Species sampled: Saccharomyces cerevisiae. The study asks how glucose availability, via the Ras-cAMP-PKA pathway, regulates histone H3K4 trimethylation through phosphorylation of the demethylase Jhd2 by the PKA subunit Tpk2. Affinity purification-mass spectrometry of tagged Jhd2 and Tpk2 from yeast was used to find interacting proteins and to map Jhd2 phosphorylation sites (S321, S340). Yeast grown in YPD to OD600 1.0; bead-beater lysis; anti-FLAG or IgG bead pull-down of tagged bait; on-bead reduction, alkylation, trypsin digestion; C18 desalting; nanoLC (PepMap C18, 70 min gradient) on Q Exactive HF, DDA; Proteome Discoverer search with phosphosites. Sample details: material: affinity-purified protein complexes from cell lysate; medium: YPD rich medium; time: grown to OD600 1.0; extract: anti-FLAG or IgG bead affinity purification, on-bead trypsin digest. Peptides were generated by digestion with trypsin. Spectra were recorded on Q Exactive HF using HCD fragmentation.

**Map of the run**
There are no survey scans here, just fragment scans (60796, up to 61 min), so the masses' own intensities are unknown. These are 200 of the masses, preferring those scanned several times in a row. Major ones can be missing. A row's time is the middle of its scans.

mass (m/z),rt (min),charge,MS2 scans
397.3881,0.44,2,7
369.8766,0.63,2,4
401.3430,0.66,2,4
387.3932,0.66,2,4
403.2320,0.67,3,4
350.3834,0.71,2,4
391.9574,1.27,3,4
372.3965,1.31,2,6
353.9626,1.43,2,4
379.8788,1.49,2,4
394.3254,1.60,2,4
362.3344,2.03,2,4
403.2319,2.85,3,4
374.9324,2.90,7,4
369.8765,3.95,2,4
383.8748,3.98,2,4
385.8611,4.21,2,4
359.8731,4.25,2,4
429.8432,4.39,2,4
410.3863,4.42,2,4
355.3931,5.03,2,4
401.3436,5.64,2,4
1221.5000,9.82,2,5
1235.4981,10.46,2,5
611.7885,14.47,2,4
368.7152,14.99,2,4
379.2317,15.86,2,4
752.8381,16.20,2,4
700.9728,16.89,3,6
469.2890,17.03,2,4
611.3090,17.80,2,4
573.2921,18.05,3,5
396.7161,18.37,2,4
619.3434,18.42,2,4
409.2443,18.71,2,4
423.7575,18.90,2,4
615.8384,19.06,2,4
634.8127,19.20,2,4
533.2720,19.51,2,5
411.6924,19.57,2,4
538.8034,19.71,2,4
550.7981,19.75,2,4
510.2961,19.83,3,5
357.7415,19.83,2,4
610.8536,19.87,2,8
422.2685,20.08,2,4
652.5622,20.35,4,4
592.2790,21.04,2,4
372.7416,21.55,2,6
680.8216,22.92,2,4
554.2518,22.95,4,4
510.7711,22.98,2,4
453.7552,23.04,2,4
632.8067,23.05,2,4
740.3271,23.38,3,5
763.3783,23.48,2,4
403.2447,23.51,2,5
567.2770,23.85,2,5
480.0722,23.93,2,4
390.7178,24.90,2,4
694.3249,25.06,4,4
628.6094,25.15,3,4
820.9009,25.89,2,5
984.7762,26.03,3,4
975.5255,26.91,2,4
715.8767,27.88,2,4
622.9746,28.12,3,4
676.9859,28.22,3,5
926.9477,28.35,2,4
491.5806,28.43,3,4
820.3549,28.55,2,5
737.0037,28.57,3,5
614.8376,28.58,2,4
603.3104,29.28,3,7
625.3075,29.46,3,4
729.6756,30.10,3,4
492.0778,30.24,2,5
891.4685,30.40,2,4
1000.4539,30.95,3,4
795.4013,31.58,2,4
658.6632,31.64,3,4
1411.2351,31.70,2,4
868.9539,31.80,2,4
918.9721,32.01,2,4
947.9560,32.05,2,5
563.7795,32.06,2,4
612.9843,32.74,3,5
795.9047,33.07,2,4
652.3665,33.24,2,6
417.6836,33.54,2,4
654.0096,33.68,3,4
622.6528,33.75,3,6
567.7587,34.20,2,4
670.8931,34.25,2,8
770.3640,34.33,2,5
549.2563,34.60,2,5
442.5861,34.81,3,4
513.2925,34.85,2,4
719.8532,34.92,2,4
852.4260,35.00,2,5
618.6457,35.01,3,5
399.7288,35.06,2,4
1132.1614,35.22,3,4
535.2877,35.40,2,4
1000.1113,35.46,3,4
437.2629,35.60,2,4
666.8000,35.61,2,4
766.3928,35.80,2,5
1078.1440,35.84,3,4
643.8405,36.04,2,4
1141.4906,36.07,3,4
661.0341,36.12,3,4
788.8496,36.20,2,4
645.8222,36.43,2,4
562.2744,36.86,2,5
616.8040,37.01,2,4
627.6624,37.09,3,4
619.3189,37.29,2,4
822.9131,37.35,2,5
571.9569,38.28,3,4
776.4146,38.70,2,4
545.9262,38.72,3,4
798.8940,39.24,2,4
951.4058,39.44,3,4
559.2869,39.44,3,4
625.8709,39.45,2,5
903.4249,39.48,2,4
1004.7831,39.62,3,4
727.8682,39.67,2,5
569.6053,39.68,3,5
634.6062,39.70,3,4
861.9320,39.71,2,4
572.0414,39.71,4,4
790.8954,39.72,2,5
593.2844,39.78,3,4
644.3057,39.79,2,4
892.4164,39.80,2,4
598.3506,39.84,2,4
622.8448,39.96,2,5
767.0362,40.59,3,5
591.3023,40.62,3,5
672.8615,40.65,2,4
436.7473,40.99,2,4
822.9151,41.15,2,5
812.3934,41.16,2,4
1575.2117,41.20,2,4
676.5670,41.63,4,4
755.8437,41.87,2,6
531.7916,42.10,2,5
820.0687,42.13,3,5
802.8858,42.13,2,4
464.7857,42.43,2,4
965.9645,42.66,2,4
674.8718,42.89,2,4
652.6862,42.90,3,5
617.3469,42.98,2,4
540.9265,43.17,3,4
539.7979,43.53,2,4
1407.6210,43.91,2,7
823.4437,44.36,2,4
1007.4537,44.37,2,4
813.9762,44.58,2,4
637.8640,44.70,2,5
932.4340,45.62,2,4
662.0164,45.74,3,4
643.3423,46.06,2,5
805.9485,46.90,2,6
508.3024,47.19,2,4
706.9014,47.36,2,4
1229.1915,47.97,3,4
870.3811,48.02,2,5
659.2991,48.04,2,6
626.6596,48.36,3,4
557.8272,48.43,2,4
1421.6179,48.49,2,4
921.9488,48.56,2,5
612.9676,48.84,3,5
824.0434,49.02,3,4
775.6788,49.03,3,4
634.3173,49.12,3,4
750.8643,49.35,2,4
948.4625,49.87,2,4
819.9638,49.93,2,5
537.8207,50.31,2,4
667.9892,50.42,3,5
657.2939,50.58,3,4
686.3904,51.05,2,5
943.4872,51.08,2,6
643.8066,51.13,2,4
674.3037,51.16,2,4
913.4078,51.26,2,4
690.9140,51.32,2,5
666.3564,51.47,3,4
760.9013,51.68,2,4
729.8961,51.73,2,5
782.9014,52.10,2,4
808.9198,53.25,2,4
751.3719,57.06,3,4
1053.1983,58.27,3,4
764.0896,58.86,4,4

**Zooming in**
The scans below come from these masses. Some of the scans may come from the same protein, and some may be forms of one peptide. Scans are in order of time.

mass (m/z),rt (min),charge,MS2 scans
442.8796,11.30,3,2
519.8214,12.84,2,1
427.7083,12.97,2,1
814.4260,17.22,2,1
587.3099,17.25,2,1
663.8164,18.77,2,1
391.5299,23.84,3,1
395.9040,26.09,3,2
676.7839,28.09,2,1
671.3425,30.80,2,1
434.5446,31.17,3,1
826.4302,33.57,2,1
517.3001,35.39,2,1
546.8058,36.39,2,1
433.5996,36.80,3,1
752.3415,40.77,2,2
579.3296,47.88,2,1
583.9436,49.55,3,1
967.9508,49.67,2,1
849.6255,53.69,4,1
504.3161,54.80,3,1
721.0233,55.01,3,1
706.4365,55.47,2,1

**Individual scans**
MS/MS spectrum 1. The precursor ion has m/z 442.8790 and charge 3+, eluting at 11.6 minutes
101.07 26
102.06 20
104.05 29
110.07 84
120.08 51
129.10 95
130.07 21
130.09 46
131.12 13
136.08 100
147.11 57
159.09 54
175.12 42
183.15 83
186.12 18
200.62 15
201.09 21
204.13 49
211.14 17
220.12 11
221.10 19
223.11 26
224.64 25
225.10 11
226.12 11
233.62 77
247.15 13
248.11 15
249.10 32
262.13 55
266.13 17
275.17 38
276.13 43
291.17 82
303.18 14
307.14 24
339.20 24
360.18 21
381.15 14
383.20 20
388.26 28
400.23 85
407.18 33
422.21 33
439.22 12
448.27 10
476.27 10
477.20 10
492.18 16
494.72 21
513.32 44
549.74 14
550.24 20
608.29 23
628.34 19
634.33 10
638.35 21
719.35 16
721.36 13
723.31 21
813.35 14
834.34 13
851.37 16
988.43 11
Possible sequences: {"PIQHQDWMSGK": "almost certain"}
Annotation:
| m/z | ion |
|---|---|
| 101.07 | Q immonium |
| 104.05 | M immonium |
| 110.07 | H immonium |
| 129.10 | y1-H2O |
| 130.09 | y1-NH3 |
| 147.11 | y1 |
| 159.09 | W immonium |
| 183.15 | a2 |
| 186.12 | y2-H2O |
| 204.13 | y2 |
| 211.14 | b2 |
| 291.17 | y3 |
| 339.20 | b3 |
| 360.18 | b6++ |
| 422.21 | y4 |
| 448.27 | a4 |
| 476.27 | b4 |
| 494.72 | y8++ |
| 549.74 | y9-H2O++ |
| 608.29 | y5 |
| 719.35 | b6 |
| 723.31 | y6 |
| 834.34 | y7-NH3 |
| 851.37 | y7 |
| 988.43 | y8 |

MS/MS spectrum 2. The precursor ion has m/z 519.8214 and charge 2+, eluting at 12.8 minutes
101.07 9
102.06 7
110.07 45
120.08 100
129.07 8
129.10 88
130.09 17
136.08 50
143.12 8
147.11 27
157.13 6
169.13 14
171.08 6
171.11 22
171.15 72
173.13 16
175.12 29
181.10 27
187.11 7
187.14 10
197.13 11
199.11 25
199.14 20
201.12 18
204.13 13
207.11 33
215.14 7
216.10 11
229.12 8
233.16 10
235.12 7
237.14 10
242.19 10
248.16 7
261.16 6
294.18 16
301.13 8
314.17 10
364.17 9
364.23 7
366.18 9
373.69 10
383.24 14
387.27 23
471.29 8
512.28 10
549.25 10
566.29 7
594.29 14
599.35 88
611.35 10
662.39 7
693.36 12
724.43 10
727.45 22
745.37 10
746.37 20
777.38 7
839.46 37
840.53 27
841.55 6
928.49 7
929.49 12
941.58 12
Possible sequences: {"PTLKPDVLR": "almost certain"}
Annotation:
| m/z | ion |
|---|---|
| 171.11 | a2 |
| 175.12 | y1 |
| 181.10 | b2-H2O |
| 199.11 | b2 |
| 294.18 | b3-H2O |
| 364.23 | y6++ |
| 387.27 | y3 |
| 471.29 | y8++ |
| 599.35 | y5 |
| 727.45 | y6 |
| 840.53 | y7 |
| 941.58 | y8 |

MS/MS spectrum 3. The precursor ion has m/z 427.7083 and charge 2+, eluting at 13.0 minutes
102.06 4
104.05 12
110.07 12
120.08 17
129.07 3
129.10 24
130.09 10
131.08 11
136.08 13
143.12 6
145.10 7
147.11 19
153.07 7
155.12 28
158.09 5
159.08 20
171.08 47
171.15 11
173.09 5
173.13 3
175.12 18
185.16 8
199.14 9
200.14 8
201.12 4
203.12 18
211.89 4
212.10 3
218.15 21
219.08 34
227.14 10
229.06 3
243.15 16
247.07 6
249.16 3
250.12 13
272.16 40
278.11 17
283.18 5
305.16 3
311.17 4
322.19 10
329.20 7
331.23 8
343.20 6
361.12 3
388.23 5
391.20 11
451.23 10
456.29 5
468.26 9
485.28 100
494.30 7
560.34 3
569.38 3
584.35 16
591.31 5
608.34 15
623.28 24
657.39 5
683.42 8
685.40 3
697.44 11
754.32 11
Possible sequences: {"DMNYIAK": "almost certain"}
Annotation:
| m/z | ion |
|---|---|
| 104.05 | M immonium |
| 129.10 | y1-H2O |
| 130.09 | y1-NH3 |
| 136.08 | Y immonium |
| 147.11 | y1 |
| 200.14 | y2-H2O |
| 201.12 | y2-NH3 |
| 218.15 | y2 |
| 219.08 | a2 |
| 229.06 | b2-H2O |
| 247.07 | b2 |
| 331.23 | y3 |
| 361.12 | b3 |
| 391.20 | NYI internal |
| 494.30 | y4 |
| 591.31 | y5-NH3 |
| 608.34 | y5 |

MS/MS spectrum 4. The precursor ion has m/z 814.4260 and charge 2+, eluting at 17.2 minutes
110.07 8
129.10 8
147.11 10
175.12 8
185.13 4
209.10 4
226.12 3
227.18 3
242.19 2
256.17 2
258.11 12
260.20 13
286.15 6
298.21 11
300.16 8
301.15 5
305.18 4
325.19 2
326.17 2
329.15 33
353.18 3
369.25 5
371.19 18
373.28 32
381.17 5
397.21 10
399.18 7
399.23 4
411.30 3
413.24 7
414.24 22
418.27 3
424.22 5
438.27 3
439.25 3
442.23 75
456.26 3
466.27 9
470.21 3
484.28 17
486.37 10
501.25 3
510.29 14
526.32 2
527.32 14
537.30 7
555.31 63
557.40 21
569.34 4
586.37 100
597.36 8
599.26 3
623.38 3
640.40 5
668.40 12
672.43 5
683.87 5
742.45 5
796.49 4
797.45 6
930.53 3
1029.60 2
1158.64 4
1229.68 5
Possible sequences: {"NFHAEVSTPQVLSAK": "highly likely"}
Annotation:
| m/z | ion |
|---|---|
| 110.07 | H immonium |
| 129.10 | y1-H2O |
| 147.11 | y1 |
| 305.18 | y3 |
| 381.17 | b3-H2O |
| 399.18 | b3 |
| 413.24 | y8-H2O++ |
| 418.27 | y4 |
| 470.21 | b4 |
| 599.26 | b5 |
| 683.87 | y13++ |
| 742.45 | y7 |
| 930.53 | y9 |
| 1029.60 | y10 |
| 1158.64 | y11 |
| 1229.68 | y12 |

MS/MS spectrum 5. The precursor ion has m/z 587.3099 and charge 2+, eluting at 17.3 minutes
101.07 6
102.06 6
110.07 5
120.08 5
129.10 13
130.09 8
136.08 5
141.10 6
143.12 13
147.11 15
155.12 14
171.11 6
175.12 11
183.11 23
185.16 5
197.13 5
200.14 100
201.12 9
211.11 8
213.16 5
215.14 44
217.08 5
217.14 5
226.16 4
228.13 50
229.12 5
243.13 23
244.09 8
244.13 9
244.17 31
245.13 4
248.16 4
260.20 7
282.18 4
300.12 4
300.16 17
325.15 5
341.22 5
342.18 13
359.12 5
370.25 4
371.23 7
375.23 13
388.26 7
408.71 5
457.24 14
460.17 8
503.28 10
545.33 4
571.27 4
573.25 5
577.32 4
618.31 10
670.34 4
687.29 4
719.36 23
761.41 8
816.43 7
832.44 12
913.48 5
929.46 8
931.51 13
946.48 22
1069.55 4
Possible sequences: {"NLNLTDDQIK": "almost certain"}
Annotation:
| m/z | ion |
|---|---|
| 101.07 | Q immonium |
| 129.10 | y1-H2O |
| 130.09 | y1-NH3 |
| 147.11 | y1 |
| 197.13 | LT-H2O internal |
| 200.14 | a2 |
| 211.11 | b2-NH3 |
| 215.14 | LT internal |
| 217.08 | TD internal |
| 228.13 | b2 |
| 244.09 | DQ internal |
| 260.20 | y2 |
| 325.15 | b3-NH3 |
| 341.22 | LNL internal |
| 342.18 | b3 |
| 359.12 | DDQ internal |
| 370.25 | y3-H2O |
| 371.23 | y3-NH3 |
| 388.26 | y3 |
| 460.17 | TDDQ internal |
| 503.28 | y4 |
| 618.31 | y5 |
| 719.36 | y6 |
| 832.44 | y7 |
| 929.46 | y8-NH3 |
| 946.48 | y8 |

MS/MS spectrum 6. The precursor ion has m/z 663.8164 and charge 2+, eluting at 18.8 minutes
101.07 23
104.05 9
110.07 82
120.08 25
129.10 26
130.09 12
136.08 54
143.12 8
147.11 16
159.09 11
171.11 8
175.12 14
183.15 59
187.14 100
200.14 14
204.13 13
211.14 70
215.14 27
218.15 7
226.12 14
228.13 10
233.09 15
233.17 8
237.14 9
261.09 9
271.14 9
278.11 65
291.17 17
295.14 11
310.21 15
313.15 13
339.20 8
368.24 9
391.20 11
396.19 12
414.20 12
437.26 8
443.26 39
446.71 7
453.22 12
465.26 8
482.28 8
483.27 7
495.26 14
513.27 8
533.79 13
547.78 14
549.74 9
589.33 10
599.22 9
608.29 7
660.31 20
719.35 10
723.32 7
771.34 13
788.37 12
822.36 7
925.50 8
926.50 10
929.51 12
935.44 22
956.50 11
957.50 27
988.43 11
Same neutral mass as scan 1, at another charge, but 7 min later. The peaks in common include that scan's b3, b6, y1, y2, y3, y5, y6 and y8.
Possible sequences: {"PIQHQDWMSGK": "almost certain"}
Annotation:
| m/z | ion |
|---|---|
| 101.07 | Q immonium |
| 104.05 | M immonium |
| 110.07 | H immonium |
| 129.10 | y1-H2O |
| 130.09 | y1-NH3 |
| 147.11 | y1 |
| 159.09 | W immonium |
| 183.15 | a2 |
| 204.13 | y2 |
| 211.14 | b2 |
| 291.17 | y3 |
| 339.20 | b3 |
| 453.22 | b7++ |
| 549.74 | y9-H2O++ |
| 608.29 | y5 |
| 719.35 | b6 |
| 723.32 | y6 |
| 988.43 | y8 |

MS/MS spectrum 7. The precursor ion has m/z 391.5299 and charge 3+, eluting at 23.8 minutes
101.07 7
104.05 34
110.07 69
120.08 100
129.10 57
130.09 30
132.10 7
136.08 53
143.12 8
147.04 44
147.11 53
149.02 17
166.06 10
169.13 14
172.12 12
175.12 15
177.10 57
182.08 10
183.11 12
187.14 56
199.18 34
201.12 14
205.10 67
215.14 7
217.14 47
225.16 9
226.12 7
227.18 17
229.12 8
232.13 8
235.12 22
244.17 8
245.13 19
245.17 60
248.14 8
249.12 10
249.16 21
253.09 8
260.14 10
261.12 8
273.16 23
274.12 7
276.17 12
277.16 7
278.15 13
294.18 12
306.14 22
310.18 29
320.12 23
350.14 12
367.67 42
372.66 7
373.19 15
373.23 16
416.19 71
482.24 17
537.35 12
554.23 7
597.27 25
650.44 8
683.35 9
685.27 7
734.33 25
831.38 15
Possible sequences: {"ILDPHDFGMK": "almost certain"}
Annotation:
| m/z | ion |
|---|---|
| 104.05 | M immonium |
| 110.07 | H immonium |
| 120.08 | F immonium |
| 129.10 | y1-H2O |
| 130.09 | y1-NH3 |
| 147.11 | y1 |
| 199.18 | a2 |
| 227.18 | b2 |
| 261.12 | y2-NH3 |
| 278.15 | y2 |
| 320.12 | DFG internal |
| 350.14 | DPH internal |
| 367.67 | y6++ |
| 416.19 | y7++ |
| 482.24 | y4 |
| 597.27 | y5 |
| 734.33 | y6 |
| 831.38 | y7 |

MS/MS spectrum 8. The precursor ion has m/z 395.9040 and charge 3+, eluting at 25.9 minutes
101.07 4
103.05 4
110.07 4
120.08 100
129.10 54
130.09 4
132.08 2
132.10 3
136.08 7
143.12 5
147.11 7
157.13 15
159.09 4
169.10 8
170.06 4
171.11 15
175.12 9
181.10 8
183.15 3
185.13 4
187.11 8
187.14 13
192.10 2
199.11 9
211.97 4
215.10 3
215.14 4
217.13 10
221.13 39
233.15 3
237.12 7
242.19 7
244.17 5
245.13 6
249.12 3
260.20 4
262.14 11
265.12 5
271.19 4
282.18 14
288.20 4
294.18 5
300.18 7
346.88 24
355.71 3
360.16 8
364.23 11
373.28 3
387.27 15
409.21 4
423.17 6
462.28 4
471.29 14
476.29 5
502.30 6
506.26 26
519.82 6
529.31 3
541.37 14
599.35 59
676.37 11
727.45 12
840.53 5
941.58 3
Against scan 2, the neutral mass is about 147.06 Da heavier. The peaks in common include scan 2's y1, y3, y5, y6, y6++, y7, y8 and y8++.
Possible sequences: {"FPTLKPDVLR": "almost certain"}
Annotation:
| m/z | ion |
|---|---|
| 120.08 | F immonium |
| 171.11 | PT-CO internal |
| 175.12 | y1 |
| 181.10 | PT-H2O internal |
| 187.11 | DV-CO internal |
| 187.14 | TL-CO internal |
| 199.11 | PT internal |
| 215.10 | DV internal |
| 215.14 | TL internal |
| 217.13 | a2 |
| 242.19 | LK internal |
| 245.13 | b2 |
| 288.20 | y2 |
| 294.18 | b5++ |
| 300.18 | y5++ |
| 346.88 | y9+++ |
| 355.71 | y6-NH3++ |
| 364.23 | y6++ |
| 387.27 | y3 |
| 471.29 | y8++ |
| 502.30 | y4 |
| 519.82 | y9++ |
| 599.35 | y5 |
| 727.45 | y6 |
| 840.53 | y7 |
| 941.58 | y8 |

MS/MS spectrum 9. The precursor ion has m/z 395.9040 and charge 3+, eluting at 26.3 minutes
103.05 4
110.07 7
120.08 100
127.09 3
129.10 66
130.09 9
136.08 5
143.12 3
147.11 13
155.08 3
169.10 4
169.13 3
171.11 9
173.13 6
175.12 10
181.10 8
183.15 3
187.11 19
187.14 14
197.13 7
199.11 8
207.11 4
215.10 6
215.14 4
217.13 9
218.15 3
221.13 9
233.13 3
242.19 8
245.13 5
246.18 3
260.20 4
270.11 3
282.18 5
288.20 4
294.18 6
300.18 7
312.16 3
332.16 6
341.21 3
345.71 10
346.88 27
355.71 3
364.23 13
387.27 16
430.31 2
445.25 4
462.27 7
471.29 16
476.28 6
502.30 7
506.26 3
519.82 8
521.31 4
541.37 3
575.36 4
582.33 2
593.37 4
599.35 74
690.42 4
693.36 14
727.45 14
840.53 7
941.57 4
Same precursor as scan 8 and at about the same time. Recurring here: scan 8's y5++, y6, y6++, y7, y8, y8++, y9++ and y9+++.
Possible sequences: {"FPTLKPDVLR": "almost certain"}
Annotation:
| m/z | ion |
|---|---|
| 120.08 | F immonium |
| 171.11 | PT-CO internal |
| 175.12 | y1 |
| 181.10 | PT-H2O internal |
| 187.11 | DV-CO internal |
| 187.14 | TL-CO internal |
| 197.13 | TL-H2O internal |
| 199.11 | PT internal |
| 215.10 | DV internal |
| 215.14 | TL internal |
| 217.13 | a2 |
| 242.19 | LK internal |
| 245.13 | b2 |
| 288.20 | y2 |
| 294.18 | b5++ |
| 300.18 | y5++ |
| 312.16 | PDV internal |
| 346.88 | y9+++ |
| 355.71 | y6-NH3++ |
| 364.23 | y6++ |
| 387.27 | y3 |
| 471.29 | y8++ |
| 502.30 | y4 |
| 519.82 | y9++ |
| 582.33 | y5-NH3 |
| 599.35 | y5 |
| 727.45 | y6 |
| 840.53 | y7 |
| 941.57 | y8 |

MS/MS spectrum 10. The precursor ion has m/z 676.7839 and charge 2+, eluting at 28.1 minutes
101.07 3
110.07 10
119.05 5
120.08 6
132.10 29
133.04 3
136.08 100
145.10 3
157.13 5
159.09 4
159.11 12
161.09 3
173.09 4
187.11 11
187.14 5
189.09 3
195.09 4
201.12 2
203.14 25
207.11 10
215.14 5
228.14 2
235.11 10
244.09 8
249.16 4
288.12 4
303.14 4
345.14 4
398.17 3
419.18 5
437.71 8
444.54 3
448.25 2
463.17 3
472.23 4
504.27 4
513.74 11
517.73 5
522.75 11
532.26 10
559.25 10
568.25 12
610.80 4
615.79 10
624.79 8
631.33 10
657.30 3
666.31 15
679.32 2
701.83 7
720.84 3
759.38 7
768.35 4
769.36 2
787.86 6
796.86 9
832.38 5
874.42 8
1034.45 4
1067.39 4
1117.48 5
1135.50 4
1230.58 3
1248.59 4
Possible sequences: {"SVVSC[+57.0215]DIEC[+57.0215]HF": "about even"}
Annotation:
| m/z | ion |
|---|---|
| 110.07 | H immonium |
| 120.08 | F immonium |
| 133.04 | C(cam) immonium |
| 159.11 | a2 |
| 187.11 | b2 |
| 303.14 | y2 |
| 463.17 | y3 |
| 1067.39 | y8 |

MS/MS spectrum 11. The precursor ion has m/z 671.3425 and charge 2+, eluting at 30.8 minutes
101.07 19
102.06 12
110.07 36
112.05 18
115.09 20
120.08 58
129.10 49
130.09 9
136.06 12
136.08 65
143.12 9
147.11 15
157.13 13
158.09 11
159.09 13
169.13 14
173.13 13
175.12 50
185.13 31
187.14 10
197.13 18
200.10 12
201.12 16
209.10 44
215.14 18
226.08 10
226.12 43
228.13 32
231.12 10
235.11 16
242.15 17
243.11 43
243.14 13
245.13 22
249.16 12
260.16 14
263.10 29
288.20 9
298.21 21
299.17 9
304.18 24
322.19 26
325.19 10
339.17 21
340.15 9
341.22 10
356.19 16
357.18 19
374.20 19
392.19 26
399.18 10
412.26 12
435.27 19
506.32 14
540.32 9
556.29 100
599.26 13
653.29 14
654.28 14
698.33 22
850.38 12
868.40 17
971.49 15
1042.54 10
Possible sequences: {"NFHAEVSTPQVL": "less likely", "NFHAEVSTPVQL": "less likely"}
Annotation for the first candidate:
| m/z | ion |
|---|---|
| 101.07 | Q immonium |
| 102.06 | E immonium |
| 110.07 | H immonium |
| 120.08 | F immonium |
| 341.22 | y3-H2O |
| 399.18 | b3 |
| 599.26 | b5 |
| 698.33 | b6 |
| 868.40 | b8-H2O |

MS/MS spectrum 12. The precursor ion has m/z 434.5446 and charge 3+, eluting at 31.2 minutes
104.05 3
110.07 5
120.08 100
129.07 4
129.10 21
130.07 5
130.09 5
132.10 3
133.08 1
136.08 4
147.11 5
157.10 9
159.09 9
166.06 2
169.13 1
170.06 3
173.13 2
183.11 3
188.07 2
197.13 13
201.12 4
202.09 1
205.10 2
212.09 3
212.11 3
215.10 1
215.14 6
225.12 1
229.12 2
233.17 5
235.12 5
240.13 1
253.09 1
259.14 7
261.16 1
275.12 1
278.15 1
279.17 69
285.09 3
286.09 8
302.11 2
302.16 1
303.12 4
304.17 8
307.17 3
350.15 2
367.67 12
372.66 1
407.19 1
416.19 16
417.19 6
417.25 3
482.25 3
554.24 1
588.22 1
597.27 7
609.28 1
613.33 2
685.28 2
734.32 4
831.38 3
Against scan 7, the neutral mass is about 129.04 Da heavier. Recurring here: that scan's y1, y2, y4, y5, y6, y6++, y7 and y7++.
Possible sequences: {"EILDPHDFGMK": "almost certain"}
Annotation:
| m/z | ion |
|---|---|
| 104.05 | M immonium |
| 110.07 | H immonium |
| 120.08 | F immonium |
| 129.10 | y1-H2O |
| 130.09 | y1-NH3 |
| 147.11 | y1 |
| 201.12 | LD-CO internal |
| 205.10 | FG internal |
| 215.14 | a2 |
| 225.12 | b2-H2O |
| 229.12 | LD internal |
| 235.12 | PH internal |
| 253.09 | HD internal |
| 278.15 | y2 |
| 350.15 | DPH internal |
| 367.67 | y6++ |
| 407.19 | y7-H2O++ |
| 416.19 | y7++ |
| 482.25 | y4 |
| 597.27 | y5 |
| 685.28 | PHDFGM internal |
| 734.32 | y6 |
| 831.38 | y7 |

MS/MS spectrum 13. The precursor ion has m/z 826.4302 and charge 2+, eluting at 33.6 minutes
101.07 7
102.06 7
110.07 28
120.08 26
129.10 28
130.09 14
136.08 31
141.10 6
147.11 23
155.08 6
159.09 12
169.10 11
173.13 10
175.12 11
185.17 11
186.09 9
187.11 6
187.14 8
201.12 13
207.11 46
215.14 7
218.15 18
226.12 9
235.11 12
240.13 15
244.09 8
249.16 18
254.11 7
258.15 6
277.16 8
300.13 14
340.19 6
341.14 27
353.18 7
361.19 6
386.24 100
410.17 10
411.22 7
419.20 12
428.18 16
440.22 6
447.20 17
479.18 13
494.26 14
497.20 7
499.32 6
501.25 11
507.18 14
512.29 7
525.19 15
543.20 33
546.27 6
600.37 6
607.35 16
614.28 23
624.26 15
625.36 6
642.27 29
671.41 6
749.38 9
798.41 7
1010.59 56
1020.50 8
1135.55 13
Possible sequences: {"KN[-17.0265]DSDVPELATIPAAK": "about even"}
Annotation:
| m/z | ion |
|---|---|
| 102.06 | E immonium |
| 129.10 | y1-H2O |
| 130.09 | y1-NH3 |
| 141.10 | PA-CO internal |
| 147.11 | y1 |
| 169.10 | PA internal |
| 187.14 | TI-CO internal |
| 201.12 | y2-NH3 |
| 215.14 | TI internal |
| 218.15 | y2 |
| 226.12 | b2 |
| 240.13 | PAA internal |
| 340.19 | PEL internal |
| 341.14 | b3 |
| 386.24 | y4 |
| 410.17 | b4-H2O |
| 411.22 | PELA internal |
| 428.18 | b4 |
| 499.32 | y5 |
| 525.19 | b5-H2O |
| 543.20 | b5 |
| 600.37 | y6 |
| 614.28 | a6 |
| 624.26 | b6-H2O |
| 642.27 | b6 |
| 671.41 | y7 |
| 1010.59 | y10 |

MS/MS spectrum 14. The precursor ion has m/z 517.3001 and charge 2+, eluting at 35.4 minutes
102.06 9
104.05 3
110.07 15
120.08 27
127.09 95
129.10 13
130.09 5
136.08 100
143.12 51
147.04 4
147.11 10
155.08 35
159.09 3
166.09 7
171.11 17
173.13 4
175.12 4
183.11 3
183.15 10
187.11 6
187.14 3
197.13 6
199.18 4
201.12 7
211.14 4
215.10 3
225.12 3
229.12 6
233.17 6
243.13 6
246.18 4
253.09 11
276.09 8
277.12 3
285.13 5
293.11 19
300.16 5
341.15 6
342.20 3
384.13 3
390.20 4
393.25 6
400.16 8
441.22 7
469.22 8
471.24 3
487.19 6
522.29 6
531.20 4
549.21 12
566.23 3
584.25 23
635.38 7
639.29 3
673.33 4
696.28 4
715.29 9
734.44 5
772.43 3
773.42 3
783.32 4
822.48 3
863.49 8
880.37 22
Possible sequences: {"AVEVIEFVK": "almost certain"}
Annotation:
| m/z | ion |
|---|---|
| 102.06 | E immonium |
| 120.08 | F immonium |
| 129.10 | y1-H2O |
| 130.09 | y1-NH3 |
| 143.12 | a2 |
| 147.11 | y1 |
| 171.11 | b2 |
| 246.18 | y2 |
| 300.16 | b3 |
| 342.20 | EVI internal |
| 390.20 | IEF internal |
| 393.25 | y3 |
| 471.24 | EVIE internal |
| 522.29 | y4 |
| 635.38 | y5 |
| 734.44 | y6 |
| 863.49 | y7 |

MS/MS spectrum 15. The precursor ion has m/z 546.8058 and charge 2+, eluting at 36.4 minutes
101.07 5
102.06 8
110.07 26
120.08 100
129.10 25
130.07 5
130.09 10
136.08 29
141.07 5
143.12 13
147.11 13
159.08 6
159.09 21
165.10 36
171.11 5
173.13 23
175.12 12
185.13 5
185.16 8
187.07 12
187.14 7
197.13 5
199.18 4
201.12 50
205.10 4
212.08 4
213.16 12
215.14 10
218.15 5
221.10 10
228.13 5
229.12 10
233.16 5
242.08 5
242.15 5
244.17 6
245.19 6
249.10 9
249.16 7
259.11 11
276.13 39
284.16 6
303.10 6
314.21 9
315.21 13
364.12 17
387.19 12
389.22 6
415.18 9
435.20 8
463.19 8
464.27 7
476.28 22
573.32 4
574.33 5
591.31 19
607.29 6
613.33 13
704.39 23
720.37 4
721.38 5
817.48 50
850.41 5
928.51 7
Possible sequences: {"FQLIDSTLR": "almost certain"}
Annotation:
| m/z | ion |
|---|---|
| 101.07 | Q immonium |
| 120.08 | F immonium |
| 175.12 | y1 |
| 259.11 | b2-NH3 |
| 276.13 | b2 |
| 389.22 | b3 |
| 464.27 | y8-H2O++ |
| 476.28 | y4 |
| 591.31 | y5 |
| 704.39 | y6 |
| 817.48 | y7 |
| 928.51 | y8-NH3 |

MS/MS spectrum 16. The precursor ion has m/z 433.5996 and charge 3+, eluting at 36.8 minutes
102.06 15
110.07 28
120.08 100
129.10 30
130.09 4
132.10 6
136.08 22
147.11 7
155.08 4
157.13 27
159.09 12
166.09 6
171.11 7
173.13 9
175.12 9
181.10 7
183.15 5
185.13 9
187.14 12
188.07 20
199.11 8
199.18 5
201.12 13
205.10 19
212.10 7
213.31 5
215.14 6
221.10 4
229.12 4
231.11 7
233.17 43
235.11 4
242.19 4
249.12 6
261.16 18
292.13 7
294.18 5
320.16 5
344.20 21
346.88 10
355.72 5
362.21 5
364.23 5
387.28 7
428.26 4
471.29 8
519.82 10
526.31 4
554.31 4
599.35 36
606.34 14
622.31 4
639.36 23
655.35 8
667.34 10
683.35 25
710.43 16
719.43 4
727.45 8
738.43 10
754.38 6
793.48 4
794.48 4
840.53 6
Against scan 8, the neutral mass is about 113.09 Da heavier. Shared peaks include that scan's y1, y5, y6, y6++, y7, y8++, y9++ and y9+++.
Possible sequences: {"LFPTLKPDVLR": "almost certain"}
Annotation:
| m/z | ion |
|---|---|
| 120.08 | F immonium |
| 175.12 | y1 |
| 233.17 | a2 |
| 261.16 | b2 |
| 346.88 | y9+++ |
| 364.23 | y6++ |
| 471.29 | y8++ |
| 519.82 | y9++ |
| 599.35 | y5 |
| 727.45 | y6 |
| 840.53 | y7 |

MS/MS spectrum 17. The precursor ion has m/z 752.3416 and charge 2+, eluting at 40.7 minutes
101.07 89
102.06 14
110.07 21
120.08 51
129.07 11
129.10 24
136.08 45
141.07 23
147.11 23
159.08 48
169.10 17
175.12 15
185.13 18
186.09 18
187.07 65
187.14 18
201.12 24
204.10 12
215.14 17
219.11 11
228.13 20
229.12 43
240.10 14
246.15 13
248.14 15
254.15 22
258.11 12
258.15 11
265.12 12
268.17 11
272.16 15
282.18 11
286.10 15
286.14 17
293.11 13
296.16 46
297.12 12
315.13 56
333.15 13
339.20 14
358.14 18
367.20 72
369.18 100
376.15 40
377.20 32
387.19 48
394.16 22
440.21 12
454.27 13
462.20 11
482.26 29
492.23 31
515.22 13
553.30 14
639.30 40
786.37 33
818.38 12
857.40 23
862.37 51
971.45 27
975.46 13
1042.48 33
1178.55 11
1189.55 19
Possible sequences: {"GEQFANAFFDTEK": "almost certain"}
Annotation:
| m/z | ion |
|---|---|
| 101.07 | Q immonium |
| 102.06 | E immonium |
| 120.08 | F immonium |
| 129.10 | y1-H2O |
| 147.11 | y1 |
| 159.08 | a2 |
| 187.07 | b2 |
| 258.15 | y2-H2O |
| 297.12 | b3-H2O |
| 315.13 | b3 |
| 333.15 | FAN internal |
| 377.20 | y3 |
| 462.20 | b4 |
| 492.23 | y4 |
| 515.22 | b5-H2O |
| 639.30 | y5 |
| 786.37 | y6 |
| 857.40 | y7 |
| 971.45 | y8 |
| 1042.48 | y9 |
| 1189.55 | y10 |

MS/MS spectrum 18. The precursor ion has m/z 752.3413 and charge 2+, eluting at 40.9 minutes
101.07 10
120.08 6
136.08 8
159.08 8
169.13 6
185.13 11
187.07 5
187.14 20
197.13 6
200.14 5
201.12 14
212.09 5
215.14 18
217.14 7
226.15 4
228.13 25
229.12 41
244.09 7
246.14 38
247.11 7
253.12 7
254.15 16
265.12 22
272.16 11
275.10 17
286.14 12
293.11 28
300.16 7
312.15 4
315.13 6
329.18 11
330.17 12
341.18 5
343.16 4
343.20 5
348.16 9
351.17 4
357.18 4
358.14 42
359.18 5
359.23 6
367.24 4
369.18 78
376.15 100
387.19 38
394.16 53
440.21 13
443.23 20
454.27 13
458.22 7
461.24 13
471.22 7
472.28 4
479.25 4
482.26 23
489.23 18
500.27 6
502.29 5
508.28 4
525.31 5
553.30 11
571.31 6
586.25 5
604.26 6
Possible sequences: no confident match

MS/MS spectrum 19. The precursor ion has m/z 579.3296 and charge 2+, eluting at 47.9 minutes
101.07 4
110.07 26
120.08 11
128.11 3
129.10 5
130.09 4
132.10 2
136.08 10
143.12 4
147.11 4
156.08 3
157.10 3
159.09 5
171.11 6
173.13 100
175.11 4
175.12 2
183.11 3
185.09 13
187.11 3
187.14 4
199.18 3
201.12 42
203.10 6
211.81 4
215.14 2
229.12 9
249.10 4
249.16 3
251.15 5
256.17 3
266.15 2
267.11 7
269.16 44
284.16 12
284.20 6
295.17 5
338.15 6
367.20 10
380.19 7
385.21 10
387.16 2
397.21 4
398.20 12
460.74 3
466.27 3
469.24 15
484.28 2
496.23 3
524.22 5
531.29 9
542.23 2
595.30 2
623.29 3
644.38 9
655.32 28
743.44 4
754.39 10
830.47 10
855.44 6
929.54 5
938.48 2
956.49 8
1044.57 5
Possible sequences: {"IDVSVLGIGER": "highly likely"}
Annotation:
| m/z | ion |
|---|---|
| 175.12 | y1 |
| 201.12 | a2 |
| 229.12 | b2 |
| 266.15 | y5++ |
| 397.21 | b4-H2O |
| 531.29 | y5 |
| 644.38 | y6 |
| 743.44 | y7 |
| 830.47 | y8 |
| 929.54 | y9 |
| 1044.57 | y10 |

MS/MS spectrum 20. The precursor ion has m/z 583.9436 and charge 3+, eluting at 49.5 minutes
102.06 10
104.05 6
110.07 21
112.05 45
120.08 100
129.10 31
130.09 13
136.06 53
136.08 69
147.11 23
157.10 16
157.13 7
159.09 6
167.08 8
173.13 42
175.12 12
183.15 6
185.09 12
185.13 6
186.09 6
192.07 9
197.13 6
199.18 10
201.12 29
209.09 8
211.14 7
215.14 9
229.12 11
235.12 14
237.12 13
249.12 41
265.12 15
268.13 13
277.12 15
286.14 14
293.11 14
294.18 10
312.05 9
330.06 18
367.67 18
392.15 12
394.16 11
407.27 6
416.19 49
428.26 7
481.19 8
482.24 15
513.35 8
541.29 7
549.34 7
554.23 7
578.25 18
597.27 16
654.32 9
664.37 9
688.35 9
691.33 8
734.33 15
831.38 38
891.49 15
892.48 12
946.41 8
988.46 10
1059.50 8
Compared with scan 12, the neutral mass is about 448.20 Da heavier. Recurring here: that scan's y1, y4, y5, y6, y6++, y7 and y7++.
Possible sequences: {"PSTYEILDPHDFGMK": "almost certain"}
Annotation:
| m/z | ion |
|---|---|
| 102.06 | E immonium |
| 104.05 | M immonium |
| 110.07 | H immonium |
| 120.08 | F immonium |
| 129.10 | y1-H2O |
| 130.09 | y1-NH3 |
| 136.08 | Y immonium |
| 147.11 | y1 |
| 157.10 | a2 |
| 167.08 | b2-H2O |
| 185.09 | b2 |
| 201.12 | LD-CO internal |
| 229.12 | LD internal |
| 235.12 | PH internal |
| 237.12 | TY-CO internal |
| 265.12 | TY internal |
| 268.13 | b3-H2O |
| 286.14 | b3 |
| 293.11 | YE internal |
| 367.67 | y6++ |
| 394.16 | TYE internal |
| 416.19 | y7++ |
| 481.19 | STYE internal |
| 482.24 | y4 |
| 554.23 | PHDFG internal |
| 578.25 | b5 |
| 597.27 | y5 |
| 691.33 | b6 |
| 734.33 | y6 |
| 831.38 | y7 |
| 946.41 | y8 |
| 1059.50 | y9 |

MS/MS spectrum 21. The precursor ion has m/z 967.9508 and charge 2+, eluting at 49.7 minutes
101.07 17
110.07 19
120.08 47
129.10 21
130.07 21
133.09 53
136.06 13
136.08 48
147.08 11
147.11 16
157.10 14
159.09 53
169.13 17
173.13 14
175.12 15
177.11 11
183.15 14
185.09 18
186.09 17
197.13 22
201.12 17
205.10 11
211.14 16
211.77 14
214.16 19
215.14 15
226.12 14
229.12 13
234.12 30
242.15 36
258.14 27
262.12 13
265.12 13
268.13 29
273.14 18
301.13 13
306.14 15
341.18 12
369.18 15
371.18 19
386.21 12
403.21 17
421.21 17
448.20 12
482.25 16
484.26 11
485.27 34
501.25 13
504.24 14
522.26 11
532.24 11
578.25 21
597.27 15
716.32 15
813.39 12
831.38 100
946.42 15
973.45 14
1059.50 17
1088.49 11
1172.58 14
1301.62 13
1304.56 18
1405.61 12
Relative to scan 20, the neutral mass is about 185.08 Da heavier. Recurring here: scan 20's y1, y4, y5, y7, y8 and y9.
Possible sequences: {"ANPSTYEILDPHDFGMK": "almost certain"}
Annotation:
| m/z | ion |
|---|---|
| 110.07 | H immonium |
| 120.08 | F immonium |
| 129.10 | y1-H2O |
| 136.08 | Y immonium |
| 147.11 | y1 |
| 186.09 | b2 |
| 482.25 | y4 |
| 578.25 | PSTYE internal |
| 597.27 | y5 |
| 716.32 | y6-H2O |
| 831.38 | y7 |
| 946.42 | y8 |
| 1059.50 | y9 |
| 1172.58 | y10 |
| 1301.62 | y11 |

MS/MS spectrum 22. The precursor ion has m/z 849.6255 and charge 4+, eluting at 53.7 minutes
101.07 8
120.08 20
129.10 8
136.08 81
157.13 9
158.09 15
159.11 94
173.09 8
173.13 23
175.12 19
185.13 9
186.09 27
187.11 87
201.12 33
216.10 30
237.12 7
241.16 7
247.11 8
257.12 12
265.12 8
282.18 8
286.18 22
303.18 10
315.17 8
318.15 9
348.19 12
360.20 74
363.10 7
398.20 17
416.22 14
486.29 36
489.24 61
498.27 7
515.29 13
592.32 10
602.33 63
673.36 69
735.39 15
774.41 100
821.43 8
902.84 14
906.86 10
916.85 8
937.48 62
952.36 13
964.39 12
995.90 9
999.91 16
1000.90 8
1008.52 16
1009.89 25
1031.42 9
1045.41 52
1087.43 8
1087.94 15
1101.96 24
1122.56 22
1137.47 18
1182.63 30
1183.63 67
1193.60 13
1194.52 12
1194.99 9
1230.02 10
Possible sequences: {"SVVSC[+57.0215]DIEC[+57.0215]HFHNDTGC[+57.0215]AIANAYTALEGGAR": "almost certain"}
Annotation:
| m/z | ion |
|---|---|
| 120.08 | F immonium |
| 136.08 | Y immonium |
| 157.13 | AI-CO internal |
| 158.09 | y1-NH3 |
| 159.11 | a2 |
| 173.09 | TA internal |
| 175.12 | y1 |
| 185.13 | AI internal |
| 186.09 | AN internal |
| 187.11 | b2 |
| 237.12 | YT-CO internal |
| 247.11 | YT-H2O internal |
| 257.12 | ANA internal |
| 265.12 | YT internal |
| 286.18 | b3 |
| 303.18 | y3 |
| 360.20 | y4 |
| 363.10 | SC[+57.0215]D internal |
| 489.24 | y5 |
| 602.33 | y6 |
| 673.36 | y7 |
| 774.41 | y8 |
| 937.48 | y9 |
| 1000.90 | b17-H2O++ |
| 1008.52 | y10 |
| 1009.89 | b17++ |
| 1045.41 | b18++ |
| 1101.96 | b19++ |
| 1122.56 | y11 |
| 1137.47 | b20++ |
| 1193.60 | y12 |
| 1230.02 | b22++ |

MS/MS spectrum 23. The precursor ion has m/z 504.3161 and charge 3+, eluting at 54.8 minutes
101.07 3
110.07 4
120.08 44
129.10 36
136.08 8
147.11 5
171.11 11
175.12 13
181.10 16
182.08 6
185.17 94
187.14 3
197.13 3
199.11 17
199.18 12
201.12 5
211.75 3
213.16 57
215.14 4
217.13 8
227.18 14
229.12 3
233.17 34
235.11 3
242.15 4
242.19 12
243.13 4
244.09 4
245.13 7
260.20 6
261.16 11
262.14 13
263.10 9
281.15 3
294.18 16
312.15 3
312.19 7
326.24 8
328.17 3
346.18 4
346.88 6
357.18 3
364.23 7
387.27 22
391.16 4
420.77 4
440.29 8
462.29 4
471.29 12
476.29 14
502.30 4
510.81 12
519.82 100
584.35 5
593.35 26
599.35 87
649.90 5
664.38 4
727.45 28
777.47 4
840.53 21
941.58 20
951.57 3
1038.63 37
Against scan 16, the neutral mass is about 212.15 Da heavier. Shared peaks include that scan's y1, y5, y6, y6++, y7, y8++ and y9++.
Possible sequences: {"VLLFPTLKPDVLR": "almost certain"}
Annotation:
| m/z | ion |
|---|---|
| 120.08 | F immonium |
| 171.11 | PT-CO internal |
| 175.12 | y1 |
| 181.10 | PT-H2O internal |
| 185.17 | a2 |
| 187.14 | TL-CO internal |
| 197.13 | TL-H2O internal |
| 199.11 | PT internal |
| 199.18 | LL-CO internal |
| 213.16 | b2 |
| 215.14 | TL internal |
| 227.18 | LL internal |
| 233.17 | LF-CO internal |
| 242.19 | LK internal |
| 261.16 | LF internal |
| 294.18 | PTL-H2O internal |
| 312.15 | PDV internal |
| 312.19 | PTL internal |
| 326.24 | b3 |
| 364.23 | y6++ |
| 387.27 | y3 |
| 420.77 | y7++ |
| 440.29 | PTLK internal |
| 462.29 | y8-H2O++ |
| 471.29 | y8++ |
| 502.30 | y4 |
| 510.81 | y9-H2O++ |
| 519.82 | y9++ |
| 584.35 | y10-H2O++ |
| 593.35 | y10++ |
| 599.35 | y5 |
| 649.90 | y11++ |
| 727.45 | y6 |
| 840.53 | y7 |
| 941.58 | y8 |
| 1038.63 | y9 |

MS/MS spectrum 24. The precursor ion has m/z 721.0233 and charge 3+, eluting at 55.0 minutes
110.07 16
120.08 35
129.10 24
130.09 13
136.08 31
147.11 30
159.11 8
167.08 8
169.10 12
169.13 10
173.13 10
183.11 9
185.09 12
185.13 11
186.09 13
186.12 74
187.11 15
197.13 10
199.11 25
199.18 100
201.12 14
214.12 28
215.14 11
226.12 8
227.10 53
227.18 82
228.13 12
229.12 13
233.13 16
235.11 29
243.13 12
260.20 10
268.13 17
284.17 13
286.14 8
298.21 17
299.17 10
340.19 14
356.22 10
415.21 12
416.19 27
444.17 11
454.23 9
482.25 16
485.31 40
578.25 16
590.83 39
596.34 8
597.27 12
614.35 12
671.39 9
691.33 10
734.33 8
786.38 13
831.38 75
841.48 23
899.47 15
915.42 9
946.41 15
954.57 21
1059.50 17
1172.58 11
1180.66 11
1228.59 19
Compared with scan 21, the neutral mass is about 226.16 Da heavier. The peaks in common include scan 21's y1, y4, y5, y7, y8, y9 and y10.
Possible sequences: {"ILANPSTYEILDPHDFGMK": "almost certain"}
Annotation:
| m/z | ion |
|---|---|
| 110.07 | H immonium |
| 120.08 | F immonium |
| 129.10 | y1-H2O |
| 130.09 | y1-NH3 |
| 136.08 | Y immonium |
| 147.11 | y1 |
| 199.18 | a2 |
| 227.18 | b2 |
| 268.13 | PST-H2O internal |
| 286.14 | PST internal |
| 298.21 | b3 |
| 299.17 | LAN internal |
| 356.22 | EIL internal |
| 416.19 | y7++ |
| 482.25 | y4 |
| 578.25 | PSTYE internal |
| 596.34 | b6 |
| 597.27 | y5 |
| 691.33 | PSTYEI internal |
| 734.33 | y6 |
| 831.38 | y7 |
| 946.41 | y8 |
| 1059.50 | y9 |
| 1172.58 | y10 |

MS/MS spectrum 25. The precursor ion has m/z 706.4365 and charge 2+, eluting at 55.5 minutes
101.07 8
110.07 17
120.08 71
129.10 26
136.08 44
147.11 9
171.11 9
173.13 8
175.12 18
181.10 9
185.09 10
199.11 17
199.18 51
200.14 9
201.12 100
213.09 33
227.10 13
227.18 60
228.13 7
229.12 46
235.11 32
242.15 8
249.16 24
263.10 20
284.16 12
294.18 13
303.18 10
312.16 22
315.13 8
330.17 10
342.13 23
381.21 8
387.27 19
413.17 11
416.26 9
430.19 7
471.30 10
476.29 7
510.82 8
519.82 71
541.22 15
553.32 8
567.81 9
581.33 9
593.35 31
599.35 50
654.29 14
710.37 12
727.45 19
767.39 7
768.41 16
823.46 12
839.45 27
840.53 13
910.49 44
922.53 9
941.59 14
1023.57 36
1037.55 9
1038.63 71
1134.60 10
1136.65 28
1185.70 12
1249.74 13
Compared with scan 23, the neutral mass is about 99.07 Da lighter. The peaks in common include that scan's y3, y5, y6, y7, y8, y9, y9++ and y10++. Shifted by that mass: that scan's b3 to 227.18 (b2 here).
Possible sequences: {"LLFPTLKPDVLR": "almost certain"}
Annotation:
| m/z | ion |
|---|---|
| 120.08 | F immonium |
| 175.12 | y1 |
| 199.18 | a2 |
| 227.18 | b2 |
| 312.16 | PDV internal |
| 387.27 | y3 |
| 471.30 | b4 |
| 510.82 | y9-H2O++ |
| 519.82 | y9++ |
| 593.35 | y10++ |
| 599.35 | y5 |
| 727.45 | y6 |
| 840.53 | y7 |
| 941.59 | y8 |
| 1038.63 | y9 |
| 1185.70 | y10 |

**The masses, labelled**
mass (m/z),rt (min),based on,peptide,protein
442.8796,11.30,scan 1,PIQHQDWMSGK,-
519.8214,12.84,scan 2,PTLKPDVLR,KRS1
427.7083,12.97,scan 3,DMNYIAK,LYS20 (or a close relative)
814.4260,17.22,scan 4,NFHAEVSTPQVLSAK,LYS20
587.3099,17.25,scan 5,NLNLTDDQIK,LYS20 (or a close relative)
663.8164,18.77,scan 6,PIQHQDWMSGK,-
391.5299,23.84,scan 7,ILDPHDFGMK,LYS20 (or a close relative)
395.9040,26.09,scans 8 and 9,FPTLKPDVLR,KRS1
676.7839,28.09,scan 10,SVVSC[+57.0215]DIEC[+57.0215]HF (uncertain),"LYS20 (or a close relative), if the peptide is right"
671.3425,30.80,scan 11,NFHAEVSTPQVL (only a guess),"LYS20, if the peptide is right"
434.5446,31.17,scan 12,EILDPHDFGMK,LYS20 (or a close relative)
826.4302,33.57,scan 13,KN[-17.0265]DSDVPELATIPAAK (uncertain),"LYS20, if the peptide is right"
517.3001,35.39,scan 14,AVEVIEFVK,LYS20 (or a close relative)
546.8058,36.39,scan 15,FQLIDSTLR,LYS20 (or a close relative)
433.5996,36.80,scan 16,LFPTLKPDVLR,KRS1
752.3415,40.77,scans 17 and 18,GEQFANAFFDTEK,LYS20 (or a close relative)
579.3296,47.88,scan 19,IDVSVLGIGER,LYS20 (or a close relative)
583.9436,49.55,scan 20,PSTYEILDPHDFGMK,LYS20 (or a close relative)
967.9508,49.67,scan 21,ANPSTYEILDPHDFGMK,LYS20 (or a close relative)
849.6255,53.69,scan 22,SVVSC[+57.0215]DIEC[+57.0215]HFHNDTGC[+57.0215]AIANAYTALEGGAR,LYS20 (or a close relative)
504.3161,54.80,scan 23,VLLFPTLKPDVLR,KRS1
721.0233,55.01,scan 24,ILANPSTYEILDPHDFGMK,LYS20 (or a close relative)
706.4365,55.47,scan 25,LLFPTLKPDVLR,KRS1

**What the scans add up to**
- Scans 2, 8, 9, 16, 23 and 25: 5 peptides of Lysine--tRNA ligase, cytoplasmic (KRS1, P15180). These scans cover residues 570-582 of its 591 residues.
- Scans 3, 4, 5, 7, 12, 14, 15, 17, 19, 20, 21, 22 and 24: 13 peptides of Homocitrate synthase, cytosolic isozyme (LYS20, P48570). These scans cover residues 23-31, 33-45, 128-134, 136-144, 203-233, 235-245, 313-331, 354-363 and 389-403 of its 428 residues. 12 of the peptides could also come from a close relative. Scans 10, 11 and 13 may belong here too.